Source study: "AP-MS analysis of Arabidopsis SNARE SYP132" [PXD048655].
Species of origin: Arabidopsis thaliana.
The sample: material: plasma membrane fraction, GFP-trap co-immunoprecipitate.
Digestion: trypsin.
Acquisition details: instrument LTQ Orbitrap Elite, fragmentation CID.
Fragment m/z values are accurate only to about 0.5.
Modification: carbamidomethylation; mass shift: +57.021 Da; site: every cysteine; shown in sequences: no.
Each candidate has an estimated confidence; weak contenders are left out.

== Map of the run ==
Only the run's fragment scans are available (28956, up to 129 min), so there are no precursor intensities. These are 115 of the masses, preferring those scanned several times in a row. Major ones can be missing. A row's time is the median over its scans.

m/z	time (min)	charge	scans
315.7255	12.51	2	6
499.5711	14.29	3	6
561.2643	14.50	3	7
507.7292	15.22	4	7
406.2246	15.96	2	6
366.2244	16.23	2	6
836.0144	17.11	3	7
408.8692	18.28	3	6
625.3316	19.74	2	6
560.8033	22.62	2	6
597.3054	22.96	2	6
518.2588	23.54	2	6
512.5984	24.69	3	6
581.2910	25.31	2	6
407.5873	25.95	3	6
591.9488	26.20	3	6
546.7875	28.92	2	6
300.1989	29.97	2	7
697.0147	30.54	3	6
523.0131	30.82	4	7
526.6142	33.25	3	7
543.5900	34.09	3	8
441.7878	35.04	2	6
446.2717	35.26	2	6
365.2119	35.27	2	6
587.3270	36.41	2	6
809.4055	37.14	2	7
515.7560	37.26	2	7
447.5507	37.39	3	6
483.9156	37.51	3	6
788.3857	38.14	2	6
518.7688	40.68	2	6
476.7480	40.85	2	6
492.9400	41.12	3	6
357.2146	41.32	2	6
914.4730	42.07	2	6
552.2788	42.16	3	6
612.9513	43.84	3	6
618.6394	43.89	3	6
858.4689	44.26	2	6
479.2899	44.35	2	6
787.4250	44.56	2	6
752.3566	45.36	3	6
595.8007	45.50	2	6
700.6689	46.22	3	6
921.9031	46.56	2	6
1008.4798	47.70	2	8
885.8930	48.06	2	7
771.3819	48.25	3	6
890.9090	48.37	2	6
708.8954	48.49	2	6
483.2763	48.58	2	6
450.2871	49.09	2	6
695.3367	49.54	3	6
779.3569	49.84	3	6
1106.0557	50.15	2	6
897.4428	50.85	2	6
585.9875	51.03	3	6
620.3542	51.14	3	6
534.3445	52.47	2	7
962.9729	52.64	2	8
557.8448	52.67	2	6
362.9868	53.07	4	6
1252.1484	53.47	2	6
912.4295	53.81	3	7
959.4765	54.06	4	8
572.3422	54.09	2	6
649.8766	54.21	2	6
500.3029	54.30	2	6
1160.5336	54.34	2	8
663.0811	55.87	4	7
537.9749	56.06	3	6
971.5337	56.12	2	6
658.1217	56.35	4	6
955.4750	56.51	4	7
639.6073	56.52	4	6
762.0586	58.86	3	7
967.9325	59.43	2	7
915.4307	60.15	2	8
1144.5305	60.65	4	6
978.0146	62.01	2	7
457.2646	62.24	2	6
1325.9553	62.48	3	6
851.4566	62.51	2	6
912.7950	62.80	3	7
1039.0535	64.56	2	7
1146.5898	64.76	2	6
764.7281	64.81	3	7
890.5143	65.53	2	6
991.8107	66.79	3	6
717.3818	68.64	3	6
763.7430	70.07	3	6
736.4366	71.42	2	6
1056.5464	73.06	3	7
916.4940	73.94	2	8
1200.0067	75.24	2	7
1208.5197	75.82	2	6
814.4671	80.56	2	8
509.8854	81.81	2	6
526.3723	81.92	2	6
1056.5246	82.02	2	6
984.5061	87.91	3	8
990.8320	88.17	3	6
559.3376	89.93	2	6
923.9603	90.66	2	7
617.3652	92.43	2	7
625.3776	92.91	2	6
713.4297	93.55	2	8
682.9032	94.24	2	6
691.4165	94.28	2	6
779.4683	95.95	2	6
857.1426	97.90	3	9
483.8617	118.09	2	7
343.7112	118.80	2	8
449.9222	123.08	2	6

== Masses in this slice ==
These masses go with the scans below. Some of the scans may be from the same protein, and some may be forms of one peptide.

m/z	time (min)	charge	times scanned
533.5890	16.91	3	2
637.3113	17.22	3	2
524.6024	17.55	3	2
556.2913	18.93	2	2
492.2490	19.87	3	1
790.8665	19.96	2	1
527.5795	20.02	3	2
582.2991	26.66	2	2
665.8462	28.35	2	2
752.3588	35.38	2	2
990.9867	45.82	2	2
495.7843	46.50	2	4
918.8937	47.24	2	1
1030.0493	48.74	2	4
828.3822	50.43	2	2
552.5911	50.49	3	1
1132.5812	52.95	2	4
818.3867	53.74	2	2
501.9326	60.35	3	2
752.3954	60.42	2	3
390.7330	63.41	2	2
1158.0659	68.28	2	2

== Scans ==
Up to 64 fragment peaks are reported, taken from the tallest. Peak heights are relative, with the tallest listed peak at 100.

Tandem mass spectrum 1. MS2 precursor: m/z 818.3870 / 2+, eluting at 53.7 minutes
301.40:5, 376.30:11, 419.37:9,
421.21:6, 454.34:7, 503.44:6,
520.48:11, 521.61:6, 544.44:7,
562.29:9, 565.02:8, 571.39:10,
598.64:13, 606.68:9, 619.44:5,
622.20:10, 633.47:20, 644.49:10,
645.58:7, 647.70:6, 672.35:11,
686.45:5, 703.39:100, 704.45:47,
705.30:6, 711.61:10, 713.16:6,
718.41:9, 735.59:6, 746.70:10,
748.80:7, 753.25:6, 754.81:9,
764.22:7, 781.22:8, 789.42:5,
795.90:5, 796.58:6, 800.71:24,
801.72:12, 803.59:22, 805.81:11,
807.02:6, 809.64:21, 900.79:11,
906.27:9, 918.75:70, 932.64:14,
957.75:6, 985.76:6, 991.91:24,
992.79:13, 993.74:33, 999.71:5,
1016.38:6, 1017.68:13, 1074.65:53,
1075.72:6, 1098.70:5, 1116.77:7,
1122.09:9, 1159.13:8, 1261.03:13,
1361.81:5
Sequence: MDEWGVDVALTGSQK [0.99]
Protein: Serine--glyoxylate aminotransferase (AGT1, Q56YA5)
Peak assignments: y9+ 918.75, y11+ 1074.65, y8+ 803.59, p-H2O++ 809.64, y6+ 633.47, b8+ 932.64, y10+ 1017.68, y12+ 1261.03, y5+ 520.48, b3+ 376.30, y12-H2O++ 622.20, y4+ 419.37, b6+ 718.41, b4+ 562.29, b10+ 1116.77, b4-H2O+ 544.44, y5-NH3+ 503.44, y11+ 13C 1075.72, y14++ 753.25, b13+ 1361.81, b10-H2O+ 1098.70, y10-H2O+ 999.71, b5+ 619.44

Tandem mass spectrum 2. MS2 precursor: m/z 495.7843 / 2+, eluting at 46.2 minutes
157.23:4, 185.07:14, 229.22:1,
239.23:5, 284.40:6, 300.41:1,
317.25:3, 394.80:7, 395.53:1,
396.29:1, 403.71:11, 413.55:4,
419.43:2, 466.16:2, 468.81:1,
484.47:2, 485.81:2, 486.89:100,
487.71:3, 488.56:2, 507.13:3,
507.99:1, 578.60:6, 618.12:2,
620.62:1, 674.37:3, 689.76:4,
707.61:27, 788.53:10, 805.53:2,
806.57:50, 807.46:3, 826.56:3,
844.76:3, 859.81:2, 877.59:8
Sequence: LAVEAW(+3.99)GLK [0.90]
Protein: Serine--glyoxylate aminotransferase (AGT1, Q56YA5)
Peak assignments: p-H2O++ 486.89, y7+ 806.57, y6+ 707.61, b2+ 185.07, y7++ 403.71, y7-H2O+ 788.53, y8+ 877.59, y5+ 578.60, b3+ 284.40, a2+ 157.23, b4+ 413.55, y3+ 317.25, b6+ 674.37, y7+ 13C 807.46, b8+ 844.76, b8-H2O+ 826.56, b5+ 484.47

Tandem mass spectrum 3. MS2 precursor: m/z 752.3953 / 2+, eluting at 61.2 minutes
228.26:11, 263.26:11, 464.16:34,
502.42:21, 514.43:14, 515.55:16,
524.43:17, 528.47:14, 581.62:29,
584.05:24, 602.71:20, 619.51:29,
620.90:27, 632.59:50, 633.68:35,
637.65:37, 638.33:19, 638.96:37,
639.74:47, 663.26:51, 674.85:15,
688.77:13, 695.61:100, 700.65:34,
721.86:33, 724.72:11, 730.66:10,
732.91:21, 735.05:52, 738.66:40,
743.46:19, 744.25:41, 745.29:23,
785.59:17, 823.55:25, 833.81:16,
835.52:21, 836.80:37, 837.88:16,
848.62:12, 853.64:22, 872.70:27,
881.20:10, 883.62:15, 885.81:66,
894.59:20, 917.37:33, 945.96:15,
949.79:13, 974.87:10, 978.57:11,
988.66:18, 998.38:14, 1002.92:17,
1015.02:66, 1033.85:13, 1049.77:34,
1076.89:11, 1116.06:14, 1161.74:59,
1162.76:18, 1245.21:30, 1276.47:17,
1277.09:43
Sequence: NLDFEFVHIELK [0.99]
Protein: Glutathione S-transferase F7 (GSTF7, Q9SRY5)
Peak assignments: y11++ 695.61, y7+ 885.81, y8+ 1015.02, y9+ 1161.74, y5+ 639.74, y10+ 1277.09, y6+ 738.66, y10++ 638.96, y9++ 581.62, b5+ 619.51, y4+ 502.42, p-H2O++ 743.46, y9+ 13C 1162.76, b7-NH3+ 848.62, b2+ 228.26

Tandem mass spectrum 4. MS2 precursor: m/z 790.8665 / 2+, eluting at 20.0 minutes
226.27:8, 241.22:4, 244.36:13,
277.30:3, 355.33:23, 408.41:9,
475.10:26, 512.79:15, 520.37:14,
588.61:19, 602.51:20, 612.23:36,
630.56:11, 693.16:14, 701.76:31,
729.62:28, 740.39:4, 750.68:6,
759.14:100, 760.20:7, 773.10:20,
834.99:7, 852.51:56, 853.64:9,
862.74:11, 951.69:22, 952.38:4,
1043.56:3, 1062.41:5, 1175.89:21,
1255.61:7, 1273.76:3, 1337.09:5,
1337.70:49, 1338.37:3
Sequence: IYESHVGM(+15.99)SSTEPK [0.90]
Protein: 1,4-alpha-glucan-branching enzyme 2-1, chloroplastic/amyloplastic (SBE2.1, O23647)
Peak assignments: y8+ 852.51, b12+ 1337.70, b6+ 729.62, y3-H2O+ 355.33, y9+ 951.69, y11+ 1175.89, a5+ 602.51, y11++ 588.61, y2+ 244.36, b5+ 630.56, y8+ 13C 853.64, y2-H2O+ 226.27, b2+ 277.30

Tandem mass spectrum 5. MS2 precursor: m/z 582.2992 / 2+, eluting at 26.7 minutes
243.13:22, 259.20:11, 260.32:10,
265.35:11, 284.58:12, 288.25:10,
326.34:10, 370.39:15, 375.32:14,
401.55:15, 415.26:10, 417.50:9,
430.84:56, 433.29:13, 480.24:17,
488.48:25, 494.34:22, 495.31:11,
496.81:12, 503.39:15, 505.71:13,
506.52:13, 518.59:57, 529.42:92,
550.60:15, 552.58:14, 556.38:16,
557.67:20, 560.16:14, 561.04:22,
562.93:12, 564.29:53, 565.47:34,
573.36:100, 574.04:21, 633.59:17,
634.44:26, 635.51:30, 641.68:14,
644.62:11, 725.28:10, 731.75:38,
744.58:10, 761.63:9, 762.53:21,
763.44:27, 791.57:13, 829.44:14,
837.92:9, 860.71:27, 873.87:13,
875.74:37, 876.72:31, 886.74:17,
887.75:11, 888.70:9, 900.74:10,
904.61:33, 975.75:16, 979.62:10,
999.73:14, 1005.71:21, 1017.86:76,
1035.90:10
Sequence: STDESDRLLK [0.99]
Protein: Chaperone protein ClpC1, chloroplastic (CLPC1, Q9FI56)
Peak assignments: p-H2O++ 573.36, y4+ 529.42, b9+ 1017.86, y7++ 430.84, y6+ 731.75, b8+ 904.61, b6+ 635.51, y7+ 860.71, y8++ 488.48, y8+ 975.75, b9-H2O+ 999.73, b4+ 433.29, b7+ 791.57, y5+ 644.62, b4-H2O+ 415.26

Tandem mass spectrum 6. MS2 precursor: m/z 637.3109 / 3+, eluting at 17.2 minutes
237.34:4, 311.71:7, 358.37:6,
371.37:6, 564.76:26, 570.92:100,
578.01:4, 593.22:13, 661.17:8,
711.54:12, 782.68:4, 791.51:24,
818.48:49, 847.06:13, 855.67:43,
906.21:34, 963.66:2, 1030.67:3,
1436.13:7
Sequence: VTQCTIDAESSKDAEKK [0.90]
Protein: Uncharacterized protein MCI2.1 (MCI2.1, Q94EZ5)
Peak assignments: y15+++ 570.92, b15++ or b7+ 818.48, y15++ 855.67, y16++ 906.21, y15-H2O+++ 564.76, y14++ 791.51, y13++ 711.54, y12++ or b12++ 661.17

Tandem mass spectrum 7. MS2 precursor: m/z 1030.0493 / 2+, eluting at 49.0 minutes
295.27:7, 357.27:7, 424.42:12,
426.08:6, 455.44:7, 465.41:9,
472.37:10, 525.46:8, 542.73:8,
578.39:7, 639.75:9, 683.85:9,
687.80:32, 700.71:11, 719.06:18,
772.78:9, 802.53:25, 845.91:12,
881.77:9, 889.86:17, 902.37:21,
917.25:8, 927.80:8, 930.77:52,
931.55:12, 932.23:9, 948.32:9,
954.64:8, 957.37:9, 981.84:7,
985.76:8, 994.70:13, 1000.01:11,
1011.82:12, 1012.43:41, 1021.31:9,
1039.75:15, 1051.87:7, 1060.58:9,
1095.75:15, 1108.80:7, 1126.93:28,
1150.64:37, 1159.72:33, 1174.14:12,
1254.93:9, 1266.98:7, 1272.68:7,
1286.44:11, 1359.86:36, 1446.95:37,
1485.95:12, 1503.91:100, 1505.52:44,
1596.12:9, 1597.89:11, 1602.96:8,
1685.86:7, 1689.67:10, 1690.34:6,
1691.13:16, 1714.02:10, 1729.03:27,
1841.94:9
Sequence: AQGLSVGSSLVEEDKLDLAK [0.99]
Protein: Phosphoglycerate kinase 3, cytosolic (PGK3, Q9SAJ4)
Peak assignments: y14+ 1503.91, y18++ 930.77, y13+ 1446.95, y12+ 1359.86, y10+ 1159.72, y6+ 687.80, b17+ 1729.03, y7+ 802.53, y17++ 902.37, y19++ 994.70, y16++ 845.91, y14-H2O+ 1485.95, b8+ 700.71, p-H2O++ 1021.31, b16-H2O+ 1596.12, b19++ 957.37, b18+ 1841.94, y11-H2O+ 1254.93, y9+ 1060.58, y19-H2O++ 985.76, y15+ 1602.96, b11-H2O+ 981.84, y11+ 1272.68

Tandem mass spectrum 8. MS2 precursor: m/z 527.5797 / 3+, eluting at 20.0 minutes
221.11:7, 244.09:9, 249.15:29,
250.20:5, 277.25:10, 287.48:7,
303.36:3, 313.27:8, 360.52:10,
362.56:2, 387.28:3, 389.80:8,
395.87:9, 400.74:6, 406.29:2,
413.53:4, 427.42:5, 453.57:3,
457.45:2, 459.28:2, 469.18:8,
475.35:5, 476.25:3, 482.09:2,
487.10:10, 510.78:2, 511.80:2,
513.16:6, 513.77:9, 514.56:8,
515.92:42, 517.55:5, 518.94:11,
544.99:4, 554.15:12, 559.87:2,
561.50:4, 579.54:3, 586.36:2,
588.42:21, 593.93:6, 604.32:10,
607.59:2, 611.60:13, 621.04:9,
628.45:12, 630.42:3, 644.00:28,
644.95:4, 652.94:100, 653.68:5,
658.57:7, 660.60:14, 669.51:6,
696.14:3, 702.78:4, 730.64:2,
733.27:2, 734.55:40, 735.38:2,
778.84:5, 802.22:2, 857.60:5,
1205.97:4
The same neutral mass as scan 4, in a different charge state and at about the same time. Shared peaks include scan 4's b2+, y2+ and y11++.
Sequence: IYESHVGM(+15.99)SSTEPK [0.99]
Protein: 1,4-alpha-glucan-branching enzyme 2-1, chloroplastic/amyloplastic (SBE2.1, O23647)
Peak assignments: y12++ 652.94, y13++ 734.55, a2+ 249.15, y12-H2O++ 644.00, y11++ 588.42, b12-H2O++ 660.60, b10++ 554.15, b2+ 277.25, y2+ 244.09, b12++ 669.51, y10++ 544.99, b3+ 406.29, b9++ 510.78

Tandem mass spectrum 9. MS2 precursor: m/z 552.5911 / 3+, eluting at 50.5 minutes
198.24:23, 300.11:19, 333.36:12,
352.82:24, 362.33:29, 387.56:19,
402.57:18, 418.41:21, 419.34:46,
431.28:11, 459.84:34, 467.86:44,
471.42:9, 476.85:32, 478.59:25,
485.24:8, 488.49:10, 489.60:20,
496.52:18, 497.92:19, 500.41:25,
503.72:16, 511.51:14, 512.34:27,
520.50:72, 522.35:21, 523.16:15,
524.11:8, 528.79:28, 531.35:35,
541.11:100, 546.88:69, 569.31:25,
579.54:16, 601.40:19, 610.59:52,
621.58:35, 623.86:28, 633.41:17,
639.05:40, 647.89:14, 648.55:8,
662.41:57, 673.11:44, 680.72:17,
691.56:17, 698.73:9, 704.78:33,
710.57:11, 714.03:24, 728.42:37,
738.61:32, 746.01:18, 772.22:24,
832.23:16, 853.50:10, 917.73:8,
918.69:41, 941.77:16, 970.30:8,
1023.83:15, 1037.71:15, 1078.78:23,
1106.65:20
Against scan 1, this peptide measures about 19.99 Da heavier. Shared peaks include that scan's y4+, y5+ and y9+. Shifted by that mass: that scan's b6+ to 738.61.
Sequence: M(+15.99)DEW(+3.99)GVDVALTGSQK [0.85] / none of these [0.15]
Protein: Serine--glyoxylate aminotransferase (AGT1, Q56YA5)
Peak assignments: y5+ 520.50, p-H2O+++ 546.88, b11-H2O++ 610.59, y4+ 419.34, b8-H2O++ 467.86, y9+ 918.69, y9++ 459.84, y7+ 704.78, b8++ 476.85, b6+ 738.61, y3+ 362.33, b9++ 512.34, y7++ 352.82, b7-H2O++ 418.41, y8++ 402.57, b13++ 691.56, b12++ 647.89, b7+ 853.50

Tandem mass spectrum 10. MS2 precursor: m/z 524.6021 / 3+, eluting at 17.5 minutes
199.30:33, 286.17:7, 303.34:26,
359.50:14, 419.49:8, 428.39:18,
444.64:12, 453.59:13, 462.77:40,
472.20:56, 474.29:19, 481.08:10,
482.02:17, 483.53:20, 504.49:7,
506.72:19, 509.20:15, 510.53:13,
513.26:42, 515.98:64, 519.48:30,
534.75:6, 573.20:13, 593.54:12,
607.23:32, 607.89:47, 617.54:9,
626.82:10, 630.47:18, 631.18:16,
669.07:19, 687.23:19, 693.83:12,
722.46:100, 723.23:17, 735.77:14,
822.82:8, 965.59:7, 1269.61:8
Sequence: KAIDAGHGSQPTAYR [0.99]
Protein: Uncharacterized protein At3g02710/F16B3_34 (At3g02710/F16B3_34, Q8GWL3)
Peak assignments: y14++ 722.46, y5+ 607.23, b10++ 483.53, y13++ 687.23, b4+ 428.39, y12++ 630.47, y9++ 509.20, y6+ 735.77, y11++ 573.20, y4+ 510.53, y7+ 822.82, b9++ 419.49, b10+ 965.59

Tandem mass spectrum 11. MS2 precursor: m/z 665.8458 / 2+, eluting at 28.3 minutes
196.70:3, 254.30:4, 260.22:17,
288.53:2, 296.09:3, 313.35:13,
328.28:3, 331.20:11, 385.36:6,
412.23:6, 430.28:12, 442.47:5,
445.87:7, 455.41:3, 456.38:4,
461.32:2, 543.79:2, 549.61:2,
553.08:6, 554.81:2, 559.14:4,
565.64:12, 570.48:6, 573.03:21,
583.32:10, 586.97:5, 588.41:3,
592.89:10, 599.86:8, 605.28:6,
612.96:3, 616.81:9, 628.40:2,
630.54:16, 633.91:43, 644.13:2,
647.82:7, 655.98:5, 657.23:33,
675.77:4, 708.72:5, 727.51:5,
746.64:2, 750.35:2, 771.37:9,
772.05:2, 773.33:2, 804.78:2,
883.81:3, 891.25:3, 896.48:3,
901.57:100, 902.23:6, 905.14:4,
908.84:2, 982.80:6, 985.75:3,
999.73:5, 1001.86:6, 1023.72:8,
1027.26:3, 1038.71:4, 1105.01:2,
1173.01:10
Sequence: ASGDVPETIEGKK [0.99]
Protein: Chaperone protein ClpC1, chloroplastic (CLPC1, Q9FI56)
Peak assignments: y8+ 901.57, p-H2O++ 657.23, y12++ 630.54, b4-H2O+ 313.35, b5+ 430.28, b4+ 331.20, b12++ 592.89, b5-H2O+ 412.23, b10+ 999.73, a7+ 628.40, y4+ 461.32

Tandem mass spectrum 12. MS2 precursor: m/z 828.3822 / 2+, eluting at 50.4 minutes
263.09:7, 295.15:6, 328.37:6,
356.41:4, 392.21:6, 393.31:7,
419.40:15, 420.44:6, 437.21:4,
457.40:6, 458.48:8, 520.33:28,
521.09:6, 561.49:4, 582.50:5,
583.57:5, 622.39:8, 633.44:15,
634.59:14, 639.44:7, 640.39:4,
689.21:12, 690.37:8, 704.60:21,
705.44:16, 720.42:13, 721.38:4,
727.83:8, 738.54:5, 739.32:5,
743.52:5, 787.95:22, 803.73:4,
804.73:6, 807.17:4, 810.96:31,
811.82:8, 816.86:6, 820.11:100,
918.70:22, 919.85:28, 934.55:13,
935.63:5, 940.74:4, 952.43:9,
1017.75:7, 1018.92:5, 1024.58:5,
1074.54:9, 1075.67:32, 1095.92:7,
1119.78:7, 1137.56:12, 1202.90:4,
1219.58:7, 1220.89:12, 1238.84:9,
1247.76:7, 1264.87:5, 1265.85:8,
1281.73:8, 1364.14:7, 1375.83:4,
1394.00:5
Same neutral mass as scan 9, in a different charge state and at about the same time. Shared peaks include that scan's b6+, y4+, y5+, y7+ and y9+.
Sequence: M(+15.99)DEW(+3.99)GVDVALTGSQK [0.90]
Protein: Serine--glyoxylate aminotransferase (AGT1, Q56YA5)
Peak assignments: y5+ 520.33, y9+ 918.70, y7+ 704.60, y4+ 419.40, y6+ 633.44, b8-H2O+ 934.55, b6-H2O+ 720.42, b8+ 952.43, y11+ 1074.54, y12-NH3+ 1247.76, b5+ 639.44, b2+ 263.09, y10+ 1017.75, b11-H2O+ 1219.58, y4+ 13C 420.44, b3+ 392.21, y12+ 1264.87, b8-H2O+ 13C 935.63, y10+ 13C 1018.92, b6+ 738.54, b6-H2O+ 13C 721.38, y8+ 803.73, y13-H2O+ 1375.83

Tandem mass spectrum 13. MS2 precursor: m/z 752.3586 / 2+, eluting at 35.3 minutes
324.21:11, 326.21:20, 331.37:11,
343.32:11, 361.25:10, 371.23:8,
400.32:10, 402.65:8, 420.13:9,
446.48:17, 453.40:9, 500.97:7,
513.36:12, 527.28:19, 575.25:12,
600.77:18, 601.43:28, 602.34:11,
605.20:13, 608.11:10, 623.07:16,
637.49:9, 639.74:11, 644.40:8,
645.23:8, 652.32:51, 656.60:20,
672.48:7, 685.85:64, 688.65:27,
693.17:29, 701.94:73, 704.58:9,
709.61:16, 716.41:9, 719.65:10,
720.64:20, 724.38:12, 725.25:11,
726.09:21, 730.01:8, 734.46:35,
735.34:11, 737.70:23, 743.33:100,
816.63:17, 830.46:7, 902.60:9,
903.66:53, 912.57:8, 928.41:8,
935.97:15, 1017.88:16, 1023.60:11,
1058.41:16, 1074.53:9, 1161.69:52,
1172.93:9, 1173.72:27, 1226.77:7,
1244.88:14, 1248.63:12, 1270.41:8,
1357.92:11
Sequence: TPGSSGNSCPIDALK [0.99]
Protein: pEARLI1-like lipid transfer protein 1 (AZI1, Q9SU35)
Peak assignments: p-H2O++ 743.33, y14++ 701.94, y8+ 903.66, y11+ 1161.69, b7+ 601.43, b12+ 1173.72, b8+ 688.65, y6+ 656.60, y4+ 446.48, y7+ 816.63, y9+ 1017.88, b13+ 1244.88, y12+ 1248.63, y3+ 331.37, b7+ 13C 602.34, b4+ 343.32, b14+ 1357.92, y10+ 1074.53, b10-NH3+ 928.41, y13-H2O++ 644.40, b9-H2O+ 830.46, b13-H2O+ 1226.77

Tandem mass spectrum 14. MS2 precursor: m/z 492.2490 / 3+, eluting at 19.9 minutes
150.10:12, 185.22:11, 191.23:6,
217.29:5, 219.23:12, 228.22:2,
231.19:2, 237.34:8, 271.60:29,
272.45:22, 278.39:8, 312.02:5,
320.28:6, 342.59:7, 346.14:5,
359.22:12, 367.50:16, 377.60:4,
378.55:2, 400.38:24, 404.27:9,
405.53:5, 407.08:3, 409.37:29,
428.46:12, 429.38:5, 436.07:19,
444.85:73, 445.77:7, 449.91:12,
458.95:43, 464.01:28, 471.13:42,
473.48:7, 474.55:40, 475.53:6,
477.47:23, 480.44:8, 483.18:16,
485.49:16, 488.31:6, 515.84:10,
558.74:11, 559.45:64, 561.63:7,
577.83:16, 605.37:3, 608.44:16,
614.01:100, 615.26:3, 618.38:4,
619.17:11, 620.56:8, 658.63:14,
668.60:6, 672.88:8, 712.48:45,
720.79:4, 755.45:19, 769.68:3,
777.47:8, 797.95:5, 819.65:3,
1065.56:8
Sequence: TM(+15.99)AERDPVAAAAQK [0.99]
Protein: NO-associated protein 1, chloroplastic/mitochondrial (NOA1, Q66GP9)
Peak assignments: y12++ 614.01, y6+ 559.45, b8++ or y13+++ 458.95, b7++ 409.37, b7-H2O++ or y4-NH3+ 400.38, y9++ 436.07, y8+ 755.45, b9-H2O++ 485.49, y7+ 658.63, b8-H2O++ 449.91, b3+ 320.28, y5+ 488.31, b5+ 605.37, b2-H2O+ 231.19

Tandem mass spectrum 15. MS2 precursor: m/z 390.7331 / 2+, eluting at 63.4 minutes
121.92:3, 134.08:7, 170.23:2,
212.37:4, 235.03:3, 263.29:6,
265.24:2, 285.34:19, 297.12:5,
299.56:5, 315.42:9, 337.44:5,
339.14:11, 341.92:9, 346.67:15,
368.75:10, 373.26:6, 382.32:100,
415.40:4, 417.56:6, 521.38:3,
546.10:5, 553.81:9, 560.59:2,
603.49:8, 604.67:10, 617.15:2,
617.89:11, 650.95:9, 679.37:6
Sequence: unidentified

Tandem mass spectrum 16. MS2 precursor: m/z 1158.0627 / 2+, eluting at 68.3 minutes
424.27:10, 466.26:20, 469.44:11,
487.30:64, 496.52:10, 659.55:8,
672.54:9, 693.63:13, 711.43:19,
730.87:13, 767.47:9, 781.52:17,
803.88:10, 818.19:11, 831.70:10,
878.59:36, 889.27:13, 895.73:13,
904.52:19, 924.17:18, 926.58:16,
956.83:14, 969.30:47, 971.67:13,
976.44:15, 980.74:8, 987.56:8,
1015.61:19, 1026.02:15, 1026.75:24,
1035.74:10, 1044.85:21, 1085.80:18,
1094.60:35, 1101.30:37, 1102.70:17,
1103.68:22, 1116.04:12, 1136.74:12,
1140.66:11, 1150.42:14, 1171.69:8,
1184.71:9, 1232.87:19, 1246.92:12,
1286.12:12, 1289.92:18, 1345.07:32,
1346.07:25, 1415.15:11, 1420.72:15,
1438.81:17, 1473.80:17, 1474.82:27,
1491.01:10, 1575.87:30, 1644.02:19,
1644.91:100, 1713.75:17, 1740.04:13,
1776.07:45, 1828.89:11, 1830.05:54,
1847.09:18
Sequence: DIAGIAMGIEIESHEFDPVGSK [0.90]
Protein: Glutathione S-transferase F7 (GSTF7, Q9SRY5)
Peak assignments: y5+ 487.30, y8+ 878.59, y12+ 1345.07, y12+ 13C 1346.07, b8-H2O+ 711.43, y9+ 1015.61, y15+ 1644.02, y10+ 1102.70, y13+ 1473.80, b10+ 971.67, y5-H2O+ 469.44, b17+ 1828.89, b7+ 672.54

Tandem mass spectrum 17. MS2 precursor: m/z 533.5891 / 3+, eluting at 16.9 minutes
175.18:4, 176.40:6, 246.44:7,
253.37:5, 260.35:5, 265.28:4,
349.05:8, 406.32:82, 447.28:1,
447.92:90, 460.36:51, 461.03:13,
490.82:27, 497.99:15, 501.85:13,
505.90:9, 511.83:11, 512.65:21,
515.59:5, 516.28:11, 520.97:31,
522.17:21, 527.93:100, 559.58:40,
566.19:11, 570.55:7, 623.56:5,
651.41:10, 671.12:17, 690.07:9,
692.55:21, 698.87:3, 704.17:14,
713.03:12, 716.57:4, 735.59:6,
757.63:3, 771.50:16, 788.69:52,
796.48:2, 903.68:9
Sequence: EESRGNDDHVTAIR [0.99]
Protein: 14-3-3-like protein GF14 omega (GRF2, Q01525)
Peak assignments: p-H2O+++ 527.93, y12+++ 447.92, y7++ 406.32, b7+ 788.69, y4+ 460.36, y5+ or b5+ 559.58, y9++ or b9++ 520.97, y13+++ 490.82, y12++ 671.12, b13-H2O++ 704.17, b13++ 713.03, b8+ 903.68, y6++ 349.05, b10++ 570.55, y13++ 735.59, y1+ 175.18

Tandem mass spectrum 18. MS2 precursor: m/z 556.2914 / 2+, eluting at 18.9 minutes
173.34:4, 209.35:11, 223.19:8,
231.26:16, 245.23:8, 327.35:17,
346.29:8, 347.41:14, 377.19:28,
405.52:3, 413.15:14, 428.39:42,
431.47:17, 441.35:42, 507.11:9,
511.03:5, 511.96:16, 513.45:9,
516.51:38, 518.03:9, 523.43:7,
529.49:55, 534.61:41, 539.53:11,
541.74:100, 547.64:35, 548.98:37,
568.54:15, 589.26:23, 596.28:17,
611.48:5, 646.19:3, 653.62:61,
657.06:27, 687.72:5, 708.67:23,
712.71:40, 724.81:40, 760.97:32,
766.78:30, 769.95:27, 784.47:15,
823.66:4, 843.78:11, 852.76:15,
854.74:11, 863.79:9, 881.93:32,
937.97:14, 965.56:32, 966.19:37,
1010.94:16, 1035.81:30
Sequence: TEDLHQQLK [0.99]
Protein: Probable N-acetyl-gamma-glutamyl-phosphate reductase, chloroplastic (At2g19940, Q93Z70)
Peak assignments: y5+ 653.62, y7++ or b4-H2O+ 441.35, y4+ 516.51, p-H2O++ 547.64, b8+ 965.56, y7+ 881.93, y6+ 766.78, a4+ 431.47, b5+ 596.28, y5++ 327.35, y8+ 1010.94, b2+ 231.26, b7+ 852.76, b3+ 346.29

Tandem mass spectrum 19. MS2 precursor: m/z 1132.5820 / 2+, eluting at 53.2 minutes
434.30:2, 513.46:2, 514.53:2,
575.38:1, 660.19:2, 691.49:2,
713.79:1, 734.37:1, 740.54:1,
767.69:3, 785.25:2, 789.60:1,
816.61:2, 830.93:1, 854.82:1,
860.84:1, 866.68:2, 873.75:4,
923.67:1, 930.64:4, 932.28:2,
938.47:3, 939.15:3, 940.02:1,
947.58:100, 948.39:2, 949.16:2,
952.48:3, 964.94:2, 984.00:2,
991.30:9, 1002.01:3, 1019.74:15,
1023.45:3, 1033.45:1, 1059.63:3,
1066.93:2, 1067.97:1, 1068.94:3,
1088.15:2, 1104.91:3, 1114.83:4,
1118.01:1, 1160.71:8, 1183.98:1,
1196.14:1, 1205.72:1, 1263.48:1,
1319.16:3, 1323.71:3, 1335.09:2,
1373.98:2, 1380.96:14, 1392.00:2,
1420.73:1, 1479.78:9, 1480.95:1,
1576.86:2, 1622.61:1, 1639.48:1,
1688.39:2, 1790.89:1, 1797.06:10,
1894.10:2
Sequence: LIGSPPGYVGYTEGGQLTEAVR [0.99]
Protein: Chaperone protein ClpC1, chloroplastic (CLPC1, Q9FI56) (or a close relative)
Peak assignments: y18++ 947.58, y20++ 1019.74, y13+ 1380.96, y17+ 1797.06, y14+ 1479.78, y19++ 991.30, y11+ 1160.71, y8+ 873.75, y9+ 930.64, y12+ 1323.71, y10+ 1059.63, b11+ 1104.91, b8-H2O+ 767.69, b14-H2O+ 1373.98, y18+ 1894.10, b16+ 1576.86, y14+ 13C 1480.95

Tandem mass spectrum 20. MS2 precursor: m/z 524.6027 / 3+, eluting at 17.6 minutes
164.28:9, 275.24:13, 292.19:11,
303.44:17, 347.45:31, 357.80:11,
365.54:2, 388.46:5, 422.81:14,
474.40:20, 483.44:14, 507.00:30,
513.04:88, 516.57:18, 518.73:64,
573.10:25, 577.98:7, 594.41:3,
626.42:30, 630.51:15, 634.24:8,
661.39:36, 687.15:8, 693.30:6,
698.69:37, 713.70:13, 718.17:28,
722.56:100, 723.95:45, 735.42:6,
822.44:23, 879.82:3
Same precursor as scan 10 and at about the same time. Shared peaks include scan 10's b10++, y6+, y7+, y11++, y12++, y13++ and y14++.
Sequence: KAIDAGHGSQPTAYR [0.99]
Protein: Uncharacterized protein At3g02710/F16B3_34 (At3g02710/F16B3_34, Q8GWL3)
Peak assignments: y14++ 722.56, p-H2O+++ 518.73, b7++ 347.45, y11++ 573.10, y7+ 822.44, b10-H2O++ 474.40, y12++ 630.51, b10++ 483.44, y13++ 687.15, y6+ 735.42, b7+ 693.30

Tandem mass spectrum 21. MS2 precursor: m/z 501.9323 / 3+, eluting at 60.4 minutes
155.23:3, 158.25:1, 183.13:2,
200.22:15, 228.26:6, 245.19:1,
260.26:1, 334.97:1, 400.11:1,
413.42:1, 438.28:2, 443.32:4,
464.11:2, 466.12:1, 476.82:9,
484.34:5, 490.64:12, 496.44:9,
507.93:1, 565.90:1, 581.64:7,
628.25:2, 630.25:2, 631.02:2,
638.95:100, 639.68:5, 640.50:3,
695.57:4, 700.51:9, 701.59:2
The same neutral mass as scan 3, at another charge. Recurring here: scan 3's b2+, y9++, y10++ and y11++.
Sequence: NLDFEFVHIELK [0.99]
Protein: Glutathione S-transferase F7 (GSTF7, Q9SRY5)
Peak assignments: y10++ 638.95, a2+ 200.22, y9++ 581.64, b2+ 228.26, y4-H2O+ 484.34, y11++ 695.57, y7++ 443.32

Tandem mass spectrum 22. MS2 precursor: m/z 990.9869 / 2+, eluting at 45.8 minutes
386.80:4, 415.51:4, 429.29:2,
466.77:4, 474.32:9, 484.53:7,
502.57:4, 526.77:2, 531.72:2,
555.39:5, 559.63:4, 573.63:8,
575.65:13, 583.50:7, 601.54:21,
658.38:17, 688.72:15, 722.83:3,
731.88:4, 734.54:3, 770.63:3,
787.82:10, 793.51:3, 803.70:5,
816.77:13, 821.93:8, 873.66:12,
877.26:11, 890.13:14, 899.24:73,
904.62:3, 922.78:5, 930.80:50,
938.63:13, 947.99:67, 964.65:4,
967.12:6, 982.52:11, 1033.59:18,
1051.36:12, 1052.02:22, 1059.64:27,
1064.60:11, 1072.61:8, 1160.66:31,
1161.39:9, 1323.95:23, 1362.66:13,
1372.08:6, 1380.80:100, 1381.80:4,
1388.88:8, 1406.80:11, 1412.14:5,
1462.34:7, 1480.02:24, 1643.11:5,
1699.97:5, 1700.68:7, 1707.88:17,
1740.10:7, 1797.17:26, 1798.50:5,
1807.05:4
Against scan 19, the neutral mass is about 283.19 Da lighter. The peaks in common include that scan's y8+, y9+, y10+, y11+, y12+, y13+, y14+ and y17+.
Sequence: SPPGYVGYTEGGQLTEAVR [0.99]
Protein: Chaperone protein ClpC1, chloroplastic (CLPC1, Q9FI56) (or a close relative)
Peak assignments: y13+ 1380.80, y17++ 899.24, y9+ 930.80, y11+ 1160.66, y10+ 1059.64, y17+ 1797.17, y14+ 1480.02, y12+ 1323.95, b6+ 601.54, b10-H2O+ 1033.59, b17+ 1707.88, b7+ 658.38, y6+ 688.72, y17-H2O++ 890.13, y5+ 575.65, y18-H2O++ 938.63, y7+ 816.77, y8+ 873.66, b14+ 1406.80, y4+ 474.32, a6+ 573.63, b14-H2O+ 1388.88, b5-H2O+ 484.53, b6-H2O+ 583.50, y15+ 1643.11, b8-H2O+ 803.70, b9+ 922.78, y16+ 1699.97, b5+ 502.57, y13+ 13C 1381.80, b18+ 1807.05, b9-H2O+ 904.62, a8+ 793.51

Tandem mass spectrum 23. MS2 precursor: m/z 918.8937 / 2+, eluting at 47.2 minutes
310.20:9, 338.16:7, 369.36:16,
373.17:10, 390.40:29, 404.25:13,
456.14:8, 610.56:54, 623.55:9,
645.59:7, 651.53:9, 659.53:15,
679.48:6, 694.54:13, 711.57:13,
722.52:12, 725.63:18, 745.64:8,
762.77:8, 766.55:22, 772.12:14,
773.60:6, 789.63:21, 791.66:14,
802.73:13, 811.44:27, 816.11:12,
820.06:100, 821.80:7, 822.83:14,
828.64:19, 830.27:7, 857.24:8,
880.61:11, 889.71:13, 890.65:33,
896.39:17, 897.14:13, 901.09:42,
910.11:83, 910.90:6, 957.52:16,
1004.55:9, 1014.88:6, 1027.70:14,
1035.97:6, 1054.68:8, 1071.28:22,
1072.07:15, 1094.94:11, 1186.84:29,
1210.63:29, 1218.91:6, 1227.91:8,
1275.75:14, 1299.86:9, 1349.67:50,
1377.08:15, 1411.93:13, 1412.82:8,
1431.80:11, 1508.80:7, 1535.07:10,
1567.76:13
Sequence: QSSSYGPYGSGSGWSSSR [0.25] / none of these [0.75]
Protein: Hornerin (HRNR, Q86YZ3, Homo sapiens), a common contaminant, if the peptide is right
Peak assignments: p-H2O++ 910.11, b6+ 610.56, b4+ 390.40, y12-NH3+ 1210.63, y16++ 811.44, y7+ 766.55, b4-NH3+ 373.17, y15+ 1535.07, y9++ 456.14, y12+ 1227.91, b11-NH3+ 1054.68

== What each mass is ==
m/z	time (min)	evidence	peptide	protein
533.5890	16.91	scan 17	EESRGNDDHVTAIR	GRF2
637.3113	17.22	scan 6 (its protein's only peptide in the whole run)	VTQCTIDAESSKDAEKK	MCI2.1 (rests on one peptide)
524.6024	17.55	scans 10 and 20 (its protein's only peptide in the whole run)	KAIDAGHGSQPTAYR	Uncharacterized protein At3g02710/F16B3_34 (Q8GWL3) (rests on one peptide)
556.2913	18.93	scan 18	TEDLHQQLK	At2g19940
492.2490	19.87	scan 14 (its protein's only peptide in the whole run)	TM(+15.99)AERDPVAAAAQK	NOA1 (rests on one peptide)
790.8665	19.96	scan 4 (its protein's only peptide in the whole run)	IYESHVGM(+15.99)SSTEPK	SBE2.1 (rests on one peptide)
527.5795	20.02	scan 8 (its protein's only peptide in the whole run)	IYESHVGM(+15.99)SSTEPK	SBE2.1 (rests on one peptide)
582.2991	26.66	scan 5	STDESDRLLK	CLPC1
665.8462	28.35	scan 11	ASGDVPETIEGKK	CLPC1
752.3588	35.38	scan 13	TPGSSGNSCPIDALK	AZI1
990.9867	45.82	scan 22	SPPGYVGYTEGGQLTEAVR	CLPC1 (or a close relative)
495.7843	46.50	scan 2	LAVEAW(+3.99)GLK	AGT1
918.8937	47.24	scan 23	QSSSYGPYGSGSGWSSSR (only a guess)	HRNR of Homo sapiens, a contaminant, if the peptide is right
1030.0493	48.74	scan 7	AQGLSVGSSLVEEDKLDLAK	PGK3
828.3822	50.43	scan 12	M(+15.99)DEW(+3.99)GVDVALTGSQK	AGT1
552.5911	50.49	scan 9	M(+15.99)DEW(+3.99)GVDVALTGSQK	AGT1
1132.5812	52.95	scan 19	LIGSPPGYVGYTEGGQLTEAVR	CLPC1 (or a close relative)
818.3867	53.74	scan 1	MDEWGVDVALTGSQK	AGT1
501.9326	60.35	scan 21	NLDFEFVHIELK	GSTF7
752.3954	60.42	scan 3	NLDFEFVHIELK	GSTF7
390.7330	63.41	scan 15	unknown	-
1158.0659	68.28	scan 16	DIAGIAMGIEIESHEFDPVGSK	GSTF7

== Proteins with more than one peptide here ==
- Scans 1, 2, 9 and 12: 2 peptides of Serine--glyoxylate aminotransferase (AGT1, Q56YA5). These scans cover residues 187-201 and 287-295 of its 401 residues.
- Scans 3, 16 and 21: 2 peptides of Glutathione S-transferase F7 (GSTF7, Q9SRY5). These scans cover residues 26-37 and 93-114 of its 209 residues.
- Scans 5, 11, 19 and 22: 4 peptides of Chaperone protein ClpC1, chloroplastic (CLPC1, Q9FI56). These scans cover residues 320-332, 592-601 and 686-707 of its 929 residues. 2 of the peptides could also come from a close relative.